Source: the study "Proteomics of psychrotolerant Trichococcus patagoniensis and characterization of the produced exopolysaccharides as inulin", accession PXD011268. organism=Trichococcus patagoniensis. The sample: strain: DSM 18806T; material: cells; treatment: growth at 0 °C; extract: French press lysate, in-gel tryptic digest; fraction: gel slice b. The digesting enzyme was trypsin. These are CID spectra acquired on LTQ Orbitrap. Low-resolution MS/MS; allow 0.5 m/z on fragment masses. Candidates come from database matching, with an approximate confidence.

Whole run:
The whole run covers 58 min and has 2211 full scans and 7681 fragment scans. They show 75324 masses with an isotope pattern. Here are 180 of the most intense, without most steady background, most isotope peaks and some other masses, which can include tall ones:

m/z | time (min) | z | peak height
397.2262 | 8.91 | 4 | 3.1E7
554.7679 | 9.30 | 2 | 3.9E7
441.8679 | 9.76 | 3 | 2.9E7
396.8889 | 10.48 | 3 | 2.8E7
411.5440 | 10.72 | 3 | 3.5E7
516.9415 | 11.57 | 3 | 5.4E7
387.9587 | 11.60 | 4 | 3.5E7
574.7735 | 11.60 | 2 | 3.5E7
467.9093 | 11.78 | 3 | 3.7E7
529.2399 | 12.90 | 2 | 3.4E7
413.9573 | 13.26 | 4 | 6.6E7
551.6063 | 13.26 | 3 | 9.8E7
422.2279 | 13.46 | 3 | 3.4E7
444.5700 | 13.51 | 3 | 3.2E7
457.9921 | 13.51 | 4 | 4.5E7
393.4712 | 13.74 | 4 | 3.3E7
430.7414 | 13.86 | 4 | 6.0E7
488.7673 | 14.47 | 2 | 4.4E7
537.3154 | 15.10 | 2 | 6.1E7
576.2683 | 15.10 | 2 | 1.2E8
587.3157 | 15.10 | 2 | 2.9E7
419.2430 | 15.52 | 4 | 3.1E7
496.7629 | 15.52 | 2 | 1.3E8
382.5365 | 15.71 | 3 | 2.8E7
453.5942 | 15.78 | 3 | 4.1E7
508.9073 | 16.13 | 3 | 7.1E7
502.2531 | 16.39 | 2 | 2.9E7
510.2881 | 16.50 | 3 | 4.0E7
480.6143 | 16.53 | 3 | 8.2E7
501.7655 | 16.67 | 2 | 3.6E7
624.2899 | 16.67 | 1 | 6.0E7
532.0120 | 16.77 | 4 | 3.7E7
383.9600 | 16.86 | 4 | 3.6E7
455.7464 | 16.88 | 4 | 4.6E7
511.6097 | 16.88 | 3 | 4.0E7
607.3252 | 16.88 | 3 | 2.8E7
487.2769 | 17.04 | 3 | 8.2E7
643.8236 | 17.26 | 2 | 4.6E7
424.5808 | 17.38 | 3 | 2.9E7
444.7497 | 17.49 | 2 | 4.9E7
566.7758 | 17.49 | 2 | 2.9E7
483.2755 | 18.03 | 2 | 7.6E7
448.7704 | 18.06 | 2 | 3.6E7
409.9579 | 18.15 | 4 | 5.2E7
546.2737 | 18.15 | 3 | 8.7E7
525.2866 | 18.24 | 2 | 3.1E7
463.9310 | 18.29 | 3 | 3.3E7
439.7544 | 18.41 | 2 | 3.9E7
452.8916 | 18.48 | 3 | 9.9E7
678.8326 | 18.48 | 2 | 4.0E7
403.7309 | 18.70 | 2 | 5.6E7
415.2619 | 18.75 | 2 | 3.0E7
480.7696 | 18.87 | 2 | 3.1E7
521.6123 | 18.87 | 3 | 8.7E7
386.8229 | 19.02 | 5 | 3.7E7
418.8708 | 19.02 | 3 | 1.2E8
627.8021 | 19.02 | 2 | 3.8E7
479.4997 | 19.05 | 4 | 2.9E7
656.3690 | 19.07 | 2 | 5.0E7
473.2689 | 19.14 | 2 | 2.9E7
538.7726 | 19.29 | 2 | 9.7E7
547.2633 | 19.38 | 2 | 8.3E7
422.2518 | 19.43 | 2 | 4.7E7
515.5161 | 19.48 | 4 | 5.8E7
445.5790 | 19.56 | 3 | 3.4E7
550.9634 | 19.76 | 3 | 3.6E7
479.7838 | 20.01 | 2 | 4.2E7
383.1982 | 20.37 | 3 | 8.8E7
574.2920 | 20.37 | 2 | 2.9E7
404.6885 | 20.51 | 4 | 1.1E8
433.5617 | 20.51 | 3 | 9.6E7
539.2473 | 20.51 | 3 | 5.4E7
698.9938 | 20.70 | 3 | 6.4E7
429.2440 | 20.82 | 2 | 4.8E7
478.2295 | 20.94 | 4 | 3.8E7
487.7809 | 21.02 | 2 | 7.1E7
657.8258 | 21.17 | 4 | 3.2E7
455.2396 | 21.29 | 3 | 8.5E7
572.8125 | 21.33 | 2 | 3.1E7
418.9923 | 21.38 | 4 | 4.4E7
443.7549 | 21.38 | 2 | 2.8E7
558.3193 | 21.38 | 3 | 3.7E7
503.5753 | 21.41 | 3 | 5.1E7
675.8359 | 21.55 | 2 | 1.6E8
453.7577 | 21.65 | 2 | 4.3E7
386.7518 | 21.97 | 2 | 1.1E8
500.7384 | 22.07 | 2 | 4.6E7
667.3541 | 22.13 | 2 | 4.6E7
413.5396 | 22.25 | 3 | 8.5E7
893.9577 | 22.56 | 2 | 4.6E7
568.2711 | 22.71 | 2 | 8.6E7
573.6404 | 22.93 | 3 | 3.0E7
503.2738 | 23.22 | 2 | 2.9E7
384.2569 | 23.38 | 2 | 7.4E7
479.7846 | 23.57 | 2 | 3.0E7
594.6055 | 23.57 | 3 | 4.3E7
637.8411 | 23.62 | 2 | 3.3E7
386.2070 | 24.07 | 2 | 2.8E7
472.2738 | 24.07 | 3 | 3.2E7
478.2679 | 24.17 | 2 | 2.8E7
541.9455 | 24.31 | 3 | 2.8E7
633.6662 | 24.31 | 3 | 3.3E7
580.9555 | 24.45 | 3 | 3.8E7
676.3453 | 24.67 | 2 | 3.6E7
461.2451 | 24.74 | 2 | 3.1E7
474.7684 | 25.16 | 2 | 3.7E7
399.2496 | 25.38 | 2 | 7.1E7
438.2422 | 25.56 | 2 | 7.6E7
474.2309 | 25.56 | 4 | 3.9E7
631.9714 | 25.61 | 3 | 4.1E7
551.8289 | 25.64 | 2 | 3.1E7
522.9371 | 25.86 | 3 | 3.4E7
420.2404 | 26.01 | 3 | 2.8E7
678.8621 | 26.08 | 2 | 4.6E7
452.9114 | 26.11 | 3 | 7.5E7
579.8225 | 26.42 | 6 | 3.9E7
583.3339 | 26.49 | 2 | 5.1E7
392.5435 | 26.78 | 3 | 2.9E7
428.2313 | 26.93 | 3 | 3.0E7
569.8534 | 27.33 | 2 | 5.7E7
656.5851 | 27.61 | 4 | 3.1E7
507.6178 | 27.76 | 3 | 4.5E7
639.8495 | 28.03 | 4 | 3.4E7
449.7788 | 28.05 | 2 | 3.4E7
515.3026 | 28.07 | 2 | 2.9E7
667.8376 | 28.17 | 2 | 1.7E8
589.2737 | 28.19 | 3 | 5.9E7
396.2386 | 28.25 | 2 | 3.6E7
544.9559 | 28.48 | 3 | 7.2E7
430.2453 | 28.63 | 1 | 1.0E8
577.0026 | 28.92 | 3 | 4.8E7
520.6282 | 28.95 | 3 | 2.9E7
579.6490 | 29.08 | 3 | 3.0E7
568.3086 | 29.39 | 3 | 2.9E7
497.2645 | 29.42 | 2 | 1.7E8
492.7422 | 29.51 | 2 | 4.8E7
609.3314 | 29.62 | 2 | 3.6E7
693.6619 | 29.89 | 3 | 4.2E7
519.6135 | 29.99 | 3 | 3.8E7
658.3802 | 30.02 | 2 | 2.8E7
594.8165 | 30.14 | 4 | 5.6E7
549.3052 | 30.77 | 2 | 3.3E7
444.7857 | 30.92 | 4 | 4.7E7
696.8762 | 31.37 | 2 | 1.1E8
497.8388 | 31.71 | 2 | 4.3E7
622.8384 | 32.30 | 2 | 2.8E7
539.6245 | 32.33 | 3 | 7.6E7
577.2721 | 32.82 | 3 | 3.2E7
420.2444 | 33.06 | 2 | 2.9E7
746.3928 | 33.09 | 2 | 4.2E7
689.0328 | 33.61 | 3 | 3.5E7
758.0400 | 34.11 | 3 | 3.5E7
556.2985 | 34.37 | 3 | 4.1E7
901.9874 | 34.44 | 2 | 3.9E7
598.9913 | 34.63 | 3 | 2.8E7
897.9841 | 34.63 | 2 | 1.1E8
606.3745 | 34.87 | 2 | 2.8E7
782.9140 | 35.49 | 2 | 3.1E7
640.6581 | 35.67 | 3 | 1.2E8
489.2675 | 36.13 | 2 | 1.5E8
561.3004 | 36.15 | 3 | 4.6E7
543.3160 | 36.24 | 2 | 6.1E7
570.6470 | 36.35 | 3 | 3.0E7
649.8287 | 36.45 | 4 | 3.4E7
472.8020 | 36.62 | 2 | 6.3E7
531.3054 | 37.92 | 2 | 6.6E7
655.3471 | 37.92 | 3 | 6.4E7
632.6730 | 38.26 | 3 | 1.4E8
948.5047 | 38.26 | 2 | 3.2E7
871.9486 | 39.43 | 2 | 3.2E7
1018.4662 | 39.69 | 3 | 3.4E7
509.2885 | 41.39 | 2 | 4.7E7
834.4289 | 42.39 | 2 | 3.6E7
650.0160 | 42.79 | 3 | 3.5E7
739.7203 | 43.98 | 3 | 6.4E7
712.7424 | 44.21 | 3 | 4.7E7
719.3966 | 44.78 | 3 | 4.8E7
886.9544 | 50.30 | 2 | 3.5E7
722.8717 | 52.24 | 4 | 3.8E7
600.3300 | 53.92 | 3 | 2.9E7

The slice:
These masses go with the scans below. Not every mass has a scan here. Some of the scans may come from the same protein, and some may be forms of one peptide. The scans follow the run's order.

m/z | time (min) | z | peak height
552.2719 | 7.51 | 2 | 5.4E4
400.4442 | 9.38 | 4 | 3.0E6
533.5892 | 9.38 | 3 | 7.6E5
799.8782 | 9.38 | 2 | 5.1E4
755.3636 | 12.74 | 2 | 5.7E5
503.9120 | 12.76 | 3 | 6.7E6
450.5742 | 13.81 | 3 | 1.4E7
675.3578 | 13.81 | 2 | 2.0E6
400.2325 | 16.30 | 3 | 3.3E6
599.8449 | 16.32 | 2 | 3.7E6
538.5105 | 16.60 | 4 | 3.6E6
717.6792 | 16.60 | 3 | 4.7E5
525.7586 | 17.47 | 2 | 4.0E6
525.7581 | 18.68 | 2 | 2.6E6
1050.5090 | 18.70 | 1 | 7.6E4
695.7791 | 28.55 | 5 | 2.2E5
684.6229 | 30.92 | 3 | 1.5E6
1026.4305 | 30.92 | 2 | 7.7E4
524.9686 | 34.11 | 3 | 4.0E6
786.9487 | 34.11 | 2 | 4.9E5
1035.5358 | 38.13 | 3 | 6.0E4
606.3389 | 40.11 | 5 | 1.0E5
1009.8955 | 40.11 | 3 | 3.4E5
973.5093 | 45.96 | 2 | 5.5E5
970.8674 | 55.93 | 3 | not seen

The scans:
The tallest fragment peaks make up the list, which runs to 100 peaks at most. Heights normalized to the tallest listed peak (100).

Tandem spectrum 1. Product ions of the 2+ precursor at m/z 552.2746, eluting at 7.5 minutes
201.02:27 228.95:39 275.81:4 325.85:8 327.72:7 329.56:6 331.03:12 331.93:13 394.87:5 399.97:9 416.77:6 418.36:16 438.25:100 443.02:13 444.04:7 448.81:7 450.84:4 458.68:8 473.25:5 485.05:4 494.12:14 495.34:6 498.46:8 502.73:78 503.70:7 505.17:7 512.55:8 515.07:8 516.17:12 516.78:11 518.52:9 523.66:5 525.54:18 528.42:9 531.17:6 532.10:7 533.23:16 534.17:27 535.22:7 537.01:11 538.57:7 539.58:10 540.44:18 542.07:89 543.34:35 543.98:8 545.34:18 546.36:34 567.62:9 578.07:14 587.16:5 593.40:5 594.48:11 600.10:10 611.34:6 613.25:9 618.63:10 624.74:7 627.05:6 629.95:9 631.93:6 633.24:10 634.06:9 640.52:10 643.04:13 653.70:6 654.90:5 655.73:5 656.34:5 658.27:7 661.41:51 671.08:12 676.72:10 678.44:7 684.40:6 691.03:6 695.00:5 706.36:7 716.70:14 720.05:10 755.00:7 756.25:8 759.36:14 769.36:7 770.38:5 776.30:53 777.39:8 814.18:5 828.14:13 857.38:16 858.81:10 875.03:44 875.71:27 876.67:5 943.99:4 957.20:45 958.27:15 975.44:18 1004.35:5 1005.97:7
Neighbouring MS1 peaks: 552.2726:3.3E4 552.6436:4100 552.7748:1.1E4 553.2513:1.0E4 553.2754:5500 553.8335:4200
Explained peaks: 201.02 (a2) | 228.95 (b2) | 438.25 (y7(2+)) | 443.02 (b4) | 502.73 (y8(2+)) | 543.34 (precursor-18(2+)) | 546.36 (y4) | 661.41 (y5) | 776.30 (y6) | 777.39 (y6+i) | 828.14 (b7) | 857.38 (y7-18) | 875.03 (y7) | 957.20 (b8) | 958.27 (b8+i) | 1004.35 (y8)
Putative peptide: VEVDDRNEK
Confidence: 99%
Lower-ranked matches: none
From: Threonine--tRNA ligase (thrS, A0A2T5IQX5)

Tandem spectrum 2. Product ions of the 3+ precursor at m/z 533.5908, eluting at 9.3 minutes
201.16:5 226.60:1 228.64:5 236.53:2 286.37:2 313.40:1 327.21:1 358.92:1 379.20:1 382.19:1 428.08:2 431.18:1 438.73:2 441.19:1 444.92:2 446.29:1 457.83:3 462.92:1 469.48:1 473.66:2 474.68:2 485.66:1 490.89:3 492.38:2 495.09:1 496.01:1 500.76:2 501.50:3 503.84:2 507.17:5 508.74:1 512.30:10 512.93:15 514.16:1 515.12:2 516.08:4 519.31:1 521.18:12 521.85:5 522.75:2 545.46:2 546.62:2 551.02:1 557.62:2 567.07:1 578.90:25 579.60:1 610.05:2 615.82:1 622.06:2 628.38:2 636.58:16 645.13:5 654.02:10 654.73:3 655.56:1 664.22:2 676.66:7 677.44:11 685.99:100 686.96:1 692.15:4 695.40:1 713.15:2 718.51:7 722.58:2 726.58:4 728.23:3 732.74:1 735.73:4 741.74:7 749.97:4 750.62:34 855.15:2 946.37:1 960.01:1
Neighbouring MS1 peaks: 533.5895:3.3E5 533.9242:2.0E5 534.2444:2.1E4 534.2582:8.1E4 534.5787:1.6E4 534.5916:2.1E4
Explained peaks: 201.16 (a2) | 512.30 (y8-18(2+)) | 521.18 (y8(2+)) | 578.90 (y9(2+)) | 636.58 (y10(2+) or b11-18(2+)) | 685.99 (y11(2+)) | 750.62 (y12(2+))
Putative peptide: VEVDDRNEKM[Oxidation]GYK
Confidence: 99%
Lower-ranked matches: none
From: Threonine--tRNA ligase (thrS, A0A2T5IQX5)

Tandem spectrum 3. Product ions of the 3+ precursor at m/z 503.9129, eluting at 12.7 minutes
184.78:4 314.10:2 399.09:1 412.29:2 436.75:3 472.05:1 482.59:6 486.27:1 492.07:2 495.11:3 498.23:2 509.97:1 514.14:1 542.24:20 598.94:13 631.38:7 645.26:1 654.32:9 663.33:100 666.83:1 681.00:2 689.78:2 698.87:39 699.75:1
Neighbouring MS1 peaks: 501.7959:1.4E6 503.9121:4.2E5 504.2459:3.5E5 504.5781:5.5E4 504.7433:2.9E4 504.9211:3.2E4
Explained peaks: 498.23 (precursor-18(3+)) | 542.24 (y8(2+)) | 598.94 (y9(2+)) | 631.38 (b6) | 654.32 (y10-18(2+)) | 663.33 (y10(2+)) | 698.87 (y11(2+))
Putative peptide: IAELGM[Oxidation]M[Oxidation]HRYEK
Confidence: 99%
Lower-ranked matches: none
From: Threonine--tRNA ligase (thrS, A0A2T5IQX5)

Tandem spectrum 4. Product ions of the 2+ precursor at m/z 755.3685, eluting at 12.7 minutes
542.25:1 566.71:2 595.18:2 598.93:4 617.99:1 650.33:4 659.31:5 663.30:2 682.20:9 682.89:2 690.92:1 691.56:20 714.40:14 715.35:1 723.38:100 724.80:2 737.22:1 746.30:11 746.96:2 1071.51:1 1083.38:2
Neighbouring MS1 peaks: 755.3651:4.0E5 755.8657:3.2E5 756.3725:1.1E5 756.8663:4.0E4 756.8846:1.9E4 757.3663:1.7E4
Explained peaks: 598.93 (y9(2+)) | 682.20 (b11(2+)) | 714.40 (y5-18) | 746.30 (precursor-18(2+))
Putative peptide: IAELGM[Oxidation]M[Oxidation]HRYEK
Confidence: 99%
Lower-ranked matches: none
From: Threonine--tRNA ligase (thrS, A0A2T5IQX5)

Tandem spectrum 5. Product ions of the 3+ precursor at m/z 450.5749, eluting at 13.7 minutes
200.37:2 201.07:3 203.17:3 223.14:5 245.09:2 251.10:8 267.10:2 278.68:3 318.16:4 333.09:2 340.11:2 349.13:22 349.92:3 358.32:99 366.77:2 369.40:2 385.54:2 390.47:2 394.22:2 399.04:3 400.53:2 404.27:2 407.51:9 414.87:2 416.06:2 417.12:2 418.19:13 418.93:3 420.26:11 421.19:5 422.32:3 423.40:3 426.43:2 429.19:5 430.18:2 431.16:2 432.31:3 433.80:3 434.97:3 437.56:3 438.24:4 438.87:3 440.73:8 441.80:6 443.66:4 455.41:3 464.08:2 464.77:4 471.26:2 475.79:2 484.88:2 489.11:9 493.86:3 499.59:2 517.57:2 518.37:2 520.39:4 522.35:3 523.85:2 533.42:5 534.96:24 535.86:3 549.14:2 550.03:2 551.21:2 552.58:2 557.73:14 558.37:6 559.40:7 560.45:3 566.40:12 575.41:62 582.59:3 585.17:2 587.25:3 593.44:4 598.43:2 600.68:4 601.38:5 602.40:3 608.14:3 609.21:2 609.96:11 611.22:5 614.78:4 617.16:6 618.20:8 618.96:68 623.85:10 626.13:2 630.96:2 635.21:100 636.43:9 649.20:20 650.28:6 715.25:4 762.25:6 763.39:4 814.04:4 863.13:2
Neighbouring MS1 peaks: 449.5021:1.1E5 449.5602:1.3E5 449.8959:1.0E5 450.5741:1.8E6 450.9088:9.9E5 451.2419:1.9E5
Explained peaks: 201.07 (b2) | 349.13 (y6-18(2+)) | 358.32 (y6(2+)) | 489.11 (y4) | 566.40 (y9-18(2+)) | 575.41 (y9(2+)) | 609.96 (y10-18(2+)) | 618.20 (y5) | 618.96 (y10(2+)) | 635.21 (b5)
Putative peptide: LSYRDPEDKVK
Confidence: 99%
Lower-ranked matches: none
From: Threonine--tRNA ligase (thrS, A0A2T5IQX5)

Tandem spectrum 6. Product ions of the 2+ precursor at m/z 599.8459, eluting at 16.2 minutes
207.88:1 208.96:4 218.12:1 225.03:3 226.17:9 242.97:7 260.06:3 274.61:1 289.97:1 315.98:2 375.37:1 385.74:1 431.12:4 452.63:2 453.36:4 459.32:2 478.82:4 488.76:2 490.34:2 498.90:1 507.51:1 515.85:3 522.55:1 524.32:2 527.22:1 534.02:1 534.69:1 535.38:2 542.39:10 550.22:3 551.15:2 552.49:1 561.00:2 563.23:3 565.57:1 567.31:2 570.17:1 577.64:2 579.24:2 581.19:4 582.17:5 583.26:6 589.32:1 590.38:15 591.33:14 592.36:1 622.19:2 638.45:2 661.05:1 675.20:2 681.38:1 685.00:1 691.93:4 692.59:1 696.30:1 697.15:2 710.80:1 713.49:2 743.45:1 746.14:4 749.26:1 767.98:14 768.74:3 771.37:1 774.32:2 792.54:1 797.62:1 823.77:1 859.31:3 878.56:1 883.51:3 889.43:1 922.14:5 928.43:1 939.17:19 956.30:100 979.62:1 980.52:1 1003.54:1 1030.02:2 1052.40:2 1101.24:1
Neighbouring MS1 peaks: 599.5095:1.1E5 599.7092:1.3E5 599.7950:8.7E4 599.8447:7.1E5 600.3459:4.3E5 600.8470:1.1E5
Explained peaks: 225.03 (b2-18) | 226.17 (b2-17) | 260.06 (y2) | 478.82 (y9(2+)) | 542.39 (y10(2+)) | 583.26 (a6) | 590.38 (precursor-18(2+)) | 675.20 (y6) | 746.14 (y7) | 859.31 (y8) | 939.17 (b9) | 956.30 (y9)
Putative peptide: NKPLASNVDLK
Confidence: 99%
Lower-ranked matches: none
From: ATP-dependent zinc metalloprotease FtsH (ftsH, A0A2T5IPB1)

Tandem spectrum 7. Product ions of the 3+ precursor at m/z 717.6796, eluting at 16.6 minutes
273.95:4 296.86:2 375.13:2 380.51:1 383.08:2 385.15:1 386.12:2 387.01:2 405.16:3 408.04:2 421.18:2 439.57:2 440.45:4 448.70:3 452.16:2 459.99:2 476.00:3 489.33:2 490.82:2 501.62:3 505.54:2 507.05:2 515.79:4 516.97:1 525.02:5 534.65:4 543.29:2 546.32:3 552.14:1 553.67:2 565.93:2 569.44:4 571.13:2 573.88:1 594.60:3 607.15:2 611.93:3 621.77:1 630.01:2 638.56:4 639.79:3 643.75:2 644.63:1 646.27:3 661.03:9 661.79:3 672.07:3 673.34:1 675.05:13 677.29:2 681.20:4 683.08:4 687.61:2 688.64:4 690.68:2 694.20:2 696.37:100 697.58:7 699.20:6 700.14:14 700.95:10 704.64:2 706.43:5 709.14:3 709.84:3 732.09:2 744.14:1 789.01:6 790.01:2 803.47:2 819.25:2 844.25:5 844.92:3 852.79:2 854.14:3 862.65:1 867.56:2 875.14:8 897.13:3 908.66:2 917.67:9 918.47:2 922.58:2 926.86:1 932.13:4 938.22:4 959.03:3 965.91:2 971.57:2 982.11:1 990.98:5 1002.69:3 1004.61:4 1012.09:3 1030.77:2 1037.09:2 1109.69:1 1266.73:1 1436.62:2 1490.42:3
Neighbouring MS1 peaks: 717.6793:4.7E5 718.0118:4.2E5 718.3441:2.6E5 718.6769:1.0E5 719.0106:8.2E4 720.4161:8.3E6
Explained peaks: 546.32 (y4) | 661.03 (y16(3+) or y5) | 789.01 (y13(2+)) | 875.14 (y7 or b8-17) | 917.67 (y15(2+)) | 990.98 (y16(2+))
Putative peptide: AVM[Oxidation]EQLGM[Oxidation]RVEVDDRNEK
Confidence: 99%
Lower-ranked matches: none
From: Threonine--tRNA ligase (thrS, A0A2T5IQX5)

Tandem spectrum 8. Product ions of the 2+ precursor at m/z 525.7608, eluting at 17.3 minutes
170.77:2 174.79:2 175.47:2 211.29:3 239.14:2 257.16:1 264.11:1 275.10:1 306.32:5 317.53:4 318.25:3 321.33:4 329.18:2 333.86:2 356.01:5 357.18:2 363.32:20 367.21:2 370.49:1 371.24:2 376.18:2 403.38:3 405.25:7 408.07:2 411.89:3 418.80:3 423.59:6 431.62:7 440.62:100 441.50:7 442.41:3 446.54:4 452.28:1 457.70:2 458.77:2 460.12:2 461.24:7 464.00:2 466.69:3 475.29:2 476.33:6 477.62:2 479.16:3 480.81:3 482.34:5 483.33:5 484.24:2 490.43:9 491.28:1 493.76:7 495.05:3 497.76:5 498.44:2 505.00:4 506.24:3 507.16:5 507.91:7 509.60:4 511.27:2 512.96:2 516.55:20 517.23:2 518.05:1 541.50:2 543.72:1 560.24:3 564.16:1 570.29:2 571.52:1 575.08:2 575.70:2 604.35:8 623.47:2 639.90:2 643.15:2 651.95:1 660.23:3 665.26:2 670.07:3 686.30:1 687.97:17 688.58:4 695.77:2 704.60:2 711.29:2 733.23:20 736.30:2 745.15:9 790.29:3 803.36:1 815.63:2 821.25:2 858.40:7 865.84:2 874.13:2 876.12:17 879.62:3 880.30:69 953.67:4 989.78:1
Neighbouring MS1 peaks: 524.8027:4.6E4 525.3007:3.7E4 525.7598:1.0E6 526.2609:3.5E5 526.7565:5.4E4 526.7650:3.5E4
Explained peaks: 363.32 (y3) | 440.62 (y7(2+)) | 490.43 (y8(2+)) | 516.55 (precursor-18(2+)) | 575.08 (b5) | 604.35 (y5) | 687.97 (b6) | 733.23 (y6) | 745.15 (b7) | 858.40 (b8-18) | 876.12 (b8) | 880.30 (y7)
Putative peptide: AVM[Oxidation]EQLGMR
Confidence: 99%
Lower-ranked matches: none
From: Threonine--tRNA ligase (thrS, A0A2T5IQX5)

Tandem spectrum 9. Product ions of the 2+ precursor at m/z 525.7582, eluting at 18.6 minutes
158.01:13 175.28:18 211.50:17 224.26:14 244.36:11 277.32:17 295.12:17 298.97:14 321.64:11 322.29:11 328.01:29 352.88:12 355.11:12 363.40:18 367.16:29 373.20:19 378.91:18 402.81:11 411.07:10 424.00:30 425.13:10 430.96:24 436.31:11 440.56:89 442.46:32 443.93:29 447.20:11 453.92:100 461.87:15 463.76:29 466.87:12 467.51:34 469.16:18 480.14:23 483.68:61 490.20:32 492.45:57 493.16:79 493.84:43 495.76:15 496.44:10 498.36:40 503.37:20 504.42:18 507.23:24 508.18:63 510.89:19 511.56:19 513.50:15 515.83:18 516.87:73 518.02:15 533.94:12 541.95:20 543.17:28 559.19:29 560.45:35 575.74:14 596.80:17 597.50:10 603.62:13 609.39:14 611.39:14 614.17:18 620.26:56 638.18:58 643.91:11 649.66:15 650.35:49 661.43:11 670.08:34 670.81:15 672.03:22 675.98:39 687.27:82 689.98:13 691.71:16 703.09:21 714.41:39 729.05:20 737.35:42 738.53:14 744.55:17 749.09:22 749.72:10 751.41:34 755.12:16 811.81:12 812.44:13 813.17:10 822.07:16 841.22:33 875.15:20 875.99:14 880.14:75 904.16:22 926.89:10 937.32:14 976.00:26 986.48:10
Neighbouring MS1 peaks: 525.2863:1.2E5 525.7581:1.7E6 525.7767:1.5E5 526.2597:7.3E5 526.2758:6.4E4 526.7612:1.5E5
Same precursor as scan 8. A modification may sit on another residue here, which would move the fragments between the two sites. Shared peaks include that scan's y7, y7(2+) and y8(2+).
Explained peaks: 322.29 (y2) | 440.56 (y7(2+)) | 490.20 (y8(2+)) | 492.45 (y4) | 516.87 (precursor-18(2+)) | 559.19 (b5) | 620.26 (y5) | 880.14 (y7)
Putative peptide: AVMEQLGM[Oxidation]R
Confidence: 99%
Lower-ranked matches: none
From: Threonine--tRNA ligase (thrS, A0A2T5IQX5)

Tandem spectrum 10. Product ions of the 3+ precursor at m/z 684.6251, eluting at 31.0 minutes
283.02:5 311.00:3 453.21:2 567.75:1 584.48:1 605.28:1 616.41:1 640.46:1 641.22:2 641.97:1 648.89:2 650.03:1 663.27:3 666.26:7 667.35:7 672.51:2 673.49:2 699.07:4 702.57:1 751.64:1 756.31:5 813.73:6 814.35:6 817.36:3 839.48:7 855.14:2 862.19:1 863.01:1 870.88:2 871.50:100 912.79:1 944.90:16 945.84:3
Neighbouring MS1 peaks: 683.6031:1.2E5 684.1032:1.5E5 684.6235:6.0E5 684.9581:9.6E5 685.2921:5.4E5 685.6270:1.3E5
Explained peaks: 283.02 (a2) | 311.00 (b2) | 641.22 (y10(2+)) | 699.07 (y11(2+)) | 756.31 (y12(2+)) | 813.73 (y13(2+)) | 817.36 (y7-17) | 871.50 (y14(2+))
Putative peptide: YFDDDDM[Oxidation]WNRAEAM[Oxidation]LK
Confidence: 90%
Lower-ranked matches: none
From: Threonine--tRNA ligase (thrS, A0A2T5IQX5)

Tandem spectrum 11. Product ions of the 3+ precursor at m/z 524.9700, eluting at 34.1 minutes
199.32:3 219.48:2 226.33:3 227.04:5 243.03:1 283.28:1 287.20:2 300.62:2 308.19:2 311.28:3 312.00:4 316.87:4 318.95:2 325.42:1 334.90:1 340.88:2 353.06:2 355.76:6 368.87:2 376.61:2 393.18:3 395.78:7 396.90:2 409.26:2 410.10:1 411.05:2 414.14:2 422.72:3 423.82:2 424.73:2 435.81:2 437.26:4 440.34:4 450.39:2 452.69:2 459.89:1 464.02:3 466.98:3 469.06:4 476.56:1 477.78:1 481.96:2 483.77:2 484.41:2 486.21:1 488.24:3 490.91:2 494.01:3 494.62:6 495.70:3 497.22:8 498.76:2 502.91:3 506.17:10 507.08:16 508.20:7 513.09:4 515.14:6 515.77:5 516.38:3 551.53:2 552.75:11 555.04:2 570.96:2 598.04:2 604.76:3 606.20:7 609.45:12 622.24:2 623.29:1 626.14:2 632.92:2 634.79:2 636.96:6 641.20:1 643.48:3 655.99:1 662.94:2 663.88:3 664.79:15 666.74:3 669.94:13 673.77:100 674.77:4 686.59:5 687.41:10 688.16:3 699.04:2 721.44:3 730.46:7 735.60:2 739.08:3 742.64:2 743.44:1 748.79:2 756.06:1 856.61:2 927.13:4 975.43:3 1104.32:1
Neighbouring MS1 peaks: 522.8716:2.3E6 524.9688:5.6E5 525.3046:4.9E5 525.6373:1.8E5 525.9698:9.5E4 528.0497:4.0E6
Explained peaks: 227.04 (b2) | 469.06 (b4) | 488.24 (y8(2+)) | 552.75 (y9(2+)) | 609.45 (y10(2+)) | 664.79 (y11-18(2+)) | 673.77 (y11(2+)) | 730.46 (y12(2+)) | 975.43 (y8)
Putative peptide: LLELETLDEKTIR
Confidence: 99%
Lower-ranked matches: none
From: ATP-dependent zinc metalloprotease FtsH (ftsH, A0A2T5IPB1)

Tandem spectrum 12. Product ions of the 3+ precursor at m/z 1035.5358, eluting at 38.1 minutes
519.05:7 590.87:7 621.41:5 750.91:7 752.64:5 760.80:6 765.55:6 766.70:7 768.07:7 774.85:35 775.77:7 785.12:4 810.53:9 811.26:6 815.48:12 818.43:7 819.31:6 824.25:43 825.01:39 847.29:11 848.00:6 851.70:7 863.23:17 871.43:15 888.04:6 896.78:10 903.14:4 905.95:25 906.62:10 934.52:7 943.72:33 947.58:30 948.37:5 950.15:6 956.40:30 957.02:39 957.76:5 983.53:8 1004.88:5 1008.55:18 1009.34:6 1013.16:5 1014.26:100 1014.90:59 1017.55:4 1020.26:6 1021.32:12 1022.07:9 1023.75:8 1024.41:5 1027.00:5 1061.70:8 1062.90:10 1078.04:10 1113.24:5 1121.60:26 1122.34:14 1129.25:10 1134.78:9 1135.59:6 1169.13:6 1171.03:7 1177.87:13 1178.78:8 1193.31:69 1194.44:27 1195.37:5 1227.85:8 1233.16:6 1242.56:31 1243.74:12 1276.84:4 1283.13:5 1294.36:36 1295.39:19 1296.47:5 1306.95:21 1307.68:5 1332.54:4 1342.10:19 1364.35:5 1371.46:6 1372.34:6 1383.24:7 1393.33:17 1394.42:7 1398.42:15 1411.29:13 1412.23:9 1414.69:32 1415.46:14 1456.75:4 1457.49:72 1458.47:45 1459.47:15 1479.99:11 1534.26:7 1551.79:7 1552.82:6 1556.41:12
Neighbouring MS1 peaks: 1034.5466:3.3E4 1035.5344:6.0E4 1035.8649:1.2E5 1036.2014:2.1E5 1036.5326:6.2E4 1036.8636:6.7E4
Explained peaks: 774.85 (b13(2+)) | 815.48 (b14-18(2+)) | 824.25 (b14(2+)) | 847.29 (y14(2+)) | 863.23 (b7) | 871.43 (y22(3+)) | 896.78 (b15-18(2+)) | 905.95 (b15(2+)) | 943.72 (y24(3+)) | 950.15 (b8) | 956.40 (b16(2+)) | 1004.88 (b17(2+)) | 1021.32 (y17(2+)) | 1078.04 (y18(2+)) | 1121.60 (y19(2+)) | 1134.78 (b19(2+)) | 1177.87 (y20(2+)) | 1193.31 (y10) | 1194.44 (y10+i) | 1242.56 (y21(2+)) | 1294.36 (y11) | 1295.39 (y11+i) | 1306.95 (y22(2+)) | 1393.33 (b12-18) | 1398.42 (b24(2+)) | 1411.29 (b12) | 1412.23 (b12+i) | 1414.69 (y24(2+)) | 1457.49 (y12) | 1458.47 (y12+i) | 1479.99 (b25(2+)) | 1556.41 (y13)
Putative peptide: YITDKEISLGYQHVYTPIM[Oxidation]ANVELYK
Confidence: 99%
Lower-ranked matches: none
From: Threonine--tRNA ligase (thrS, A0A2T5IQX5)

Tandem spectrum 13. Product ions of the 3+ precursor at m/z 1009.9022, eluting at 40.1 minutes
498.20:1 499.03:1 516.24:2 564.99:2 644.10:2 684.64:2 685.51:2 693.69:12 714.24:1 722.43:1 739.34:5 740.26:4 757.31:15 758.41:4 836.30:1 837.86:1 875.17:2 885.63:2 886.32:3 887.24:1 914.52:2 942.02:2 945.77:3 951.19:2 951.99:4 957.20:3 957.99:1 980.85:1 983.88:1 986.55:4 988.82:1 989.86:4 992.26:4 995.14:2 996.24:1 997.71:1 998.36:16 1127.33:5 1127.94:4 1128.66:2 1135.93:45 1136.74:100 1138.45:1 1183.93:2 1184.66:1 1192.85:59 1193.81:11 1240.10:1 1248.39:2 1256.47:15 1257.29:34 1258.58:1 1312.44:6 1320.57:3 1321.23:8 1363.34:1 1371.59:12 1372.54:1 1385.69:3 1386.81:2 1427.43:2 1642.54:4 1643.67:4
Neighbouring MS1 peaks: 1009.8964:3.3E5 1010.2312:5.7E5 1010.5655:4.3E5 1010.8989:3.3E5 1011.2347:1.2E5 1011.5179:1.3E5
Explained peaks: 693.69 (y12(2+)) | 757.31 (b7) | 758.41 (b7+i) | 957.20 (y25(3+)) | 998.36 (y9-17 or b18-17(2+)) | 1135.93 (y20(2+)) | 1192.85 (y21(2+)) | 1256.47 (y22(2+)) | 1257.29 (y11) | 1321.23 (y23(2+)) | 1371.59 (y24(2+)) | 1385.69 (y12) | 1386.81 (y12+i) | 1642.54 (b15) | 1643.67 (b15+i)
Putative peptide: ASQTQKIPYQLVIGDQELLNGTVTVRR
Confidence: 90%
Lower-ranked matches: none
From: Threonine--tRNA ligase (thrS, A0A2T5IQX5)

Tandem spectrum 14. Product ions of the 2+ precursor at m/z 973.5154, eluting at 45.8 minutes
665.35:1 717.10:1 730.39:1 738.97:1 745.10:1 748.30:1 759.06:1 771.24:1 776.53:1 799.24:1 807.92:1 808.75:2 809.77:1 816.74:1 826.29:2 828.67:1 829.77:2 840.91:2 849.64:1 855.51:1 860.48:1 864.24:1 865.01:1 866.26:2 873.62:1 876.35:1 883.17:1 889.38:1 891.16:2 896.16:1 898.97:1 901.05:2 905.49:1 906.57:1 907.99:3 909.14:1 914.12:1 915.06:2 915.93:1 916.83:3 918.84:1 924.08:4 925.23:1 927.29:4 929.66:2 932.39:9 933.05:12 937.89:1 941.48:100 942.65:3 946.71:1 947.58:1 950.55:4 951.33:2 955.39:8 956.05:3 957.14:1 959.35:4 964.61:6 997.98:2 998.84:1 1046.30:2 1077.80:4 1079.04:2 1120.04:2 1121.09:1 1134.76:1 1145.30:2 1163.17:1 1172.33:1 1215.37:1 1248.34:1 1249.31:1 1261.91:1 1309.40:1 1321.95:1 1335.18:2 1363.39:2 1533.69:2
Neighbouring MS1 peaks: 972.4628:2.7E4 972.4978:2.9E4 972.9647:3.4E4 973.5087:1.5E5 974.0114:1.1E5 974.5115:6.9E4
Explained peaks: none made
Putative peptide: none found

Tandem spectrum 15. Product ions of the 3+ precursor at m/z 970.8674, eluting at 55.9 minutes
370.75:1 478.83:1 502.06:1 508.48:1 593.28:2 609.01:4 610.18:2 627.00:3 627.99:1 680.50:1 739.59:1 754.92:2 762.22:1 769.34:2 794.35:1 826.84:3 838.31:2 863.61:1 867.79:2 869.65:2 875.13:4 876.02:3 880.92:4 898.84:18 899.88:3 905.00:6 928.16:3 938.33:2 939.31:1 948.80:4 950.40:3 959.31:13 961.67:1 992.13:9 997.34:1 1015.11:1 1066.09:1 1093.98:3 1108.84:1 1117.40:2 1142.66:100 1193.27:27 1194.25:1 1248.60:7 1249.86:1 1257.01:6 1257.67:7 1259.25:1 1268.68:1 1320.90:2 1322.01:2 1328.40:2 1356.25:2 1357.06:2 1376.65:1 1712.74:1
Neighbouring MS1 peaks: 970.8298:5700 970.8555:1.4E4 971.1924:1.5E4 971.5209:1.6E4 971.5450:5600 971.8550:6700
Explained peaks: 826.84 (y15(2+)) | 898.84 (y26-18(3+)) | 905.00 (y26(3+)) | 948.80 (y18(2+)) | 992.13 (y19(2+)) | 1093.98 (y21(2+)) | 1142.66 (y22(2+)) | 1193.27 (y23(2+)) | 1257.01 (y24(2+)) | 1357.06 (y26(2+))
Putative peptide: VVAQQTPGFSGADLENLLNEAALVAARR
Confidence: 90%
Lower-ranked matches: none
From: ATP-dependent zinc metalloprotease FtsH (ftsH, A0A2T5IPB1)

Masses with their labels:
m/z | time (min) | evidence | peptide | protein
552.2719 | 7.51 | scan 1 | VEVDDRNEK | thrS
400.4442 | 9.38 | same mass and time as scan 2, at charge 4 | VEVDDRNEKM[Oxidation]GYK | thrS
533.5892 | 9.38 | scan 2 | VEVDDRNEKM[Oxidation]GYK | thrS
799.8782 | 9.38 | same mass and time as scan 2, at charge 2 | VEVDDRNEKM[Oxidation]GYK | thrS
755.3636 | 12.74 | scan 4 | IAELGM[Oxidation]M[Oxidation]HRYEK | thrS
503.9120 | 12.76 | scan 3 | IAELGM[Oxidation]M[Oxidation]HRYEK | thrS
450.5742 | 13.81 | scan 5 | LSYRDPEDKVK | thrS
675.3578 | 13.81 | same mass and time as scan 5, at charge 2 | LSYRDPEDKVK | thrS
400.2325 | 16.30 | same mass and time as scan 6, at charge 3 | NKPLASNVDLK | ftsH
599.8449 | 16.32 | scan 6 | NKPLASNVDLK | ftsH
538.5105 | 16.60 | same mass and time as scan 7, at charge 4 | AVM[Oxidation]EQLGM[Oxidation]RVEVDDRNEK | thrS
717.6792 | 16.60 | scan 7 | AVM[Oxidation]EQLGM[Oxidation]RVEVDDRNEK | thrS
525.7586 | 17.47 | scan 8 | AVM[Oxidation]EQLGMR | thrS
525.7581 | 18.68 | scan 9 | AVMEQLGM[Oxidation]R | thrS
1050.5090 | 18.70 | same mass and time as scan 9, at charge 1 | AVMEQLGM[Oxidation]R | thrS
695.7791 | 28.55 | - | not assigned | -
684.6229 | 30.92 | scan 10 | YFDDDDM[Oxidation]WNRAEAM[Oxidation]LK | thrS
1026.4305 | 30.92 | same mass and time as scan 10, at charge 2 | YFDDDDM[Oxidation]WNRAEAM[Oxidation]LK | thrS
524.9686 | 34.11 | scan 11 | LLELETLDEKTIR | ftsH
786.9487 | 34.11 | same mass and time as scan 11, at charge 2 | LLELETLDEKTIR | ftsH
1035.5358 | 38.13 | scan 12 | YITDKEISLGYQHVYTPIM[Oxidation]ANVELYK | thrS
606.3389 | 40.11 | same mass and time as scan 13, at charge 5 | ASQTQKIPYQLVIGDQELLNGTVTVRR | thrS
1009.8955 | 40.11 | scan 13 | ASQTQKIPYQLVIGDQELLNGTVTVRR | thrS
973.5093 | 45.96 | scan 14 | not assigned | -
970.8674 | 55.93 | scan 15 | VVAQQTPGFSGADLENLLNEAALVAARR | ftsH

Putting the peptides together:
- Scans 1, 2, 3, 4, 5, 7, 8, 9, 10, 12 and 13: 9 peptides of Threonine--tRNA ligase (thrS, A0A2T5IQX5). These scans cover residues 280-305, 357-368, 422-448, 568-589 and 592-618 of its 644 residues.
- Scans 6, 11 and 15: 3 peptides of ATP-dependent zinc metalloprotease FtsH (ftsH, A0A2T5IPB1). These scans cover residues 376-414 and 614-626 of its 703 residues.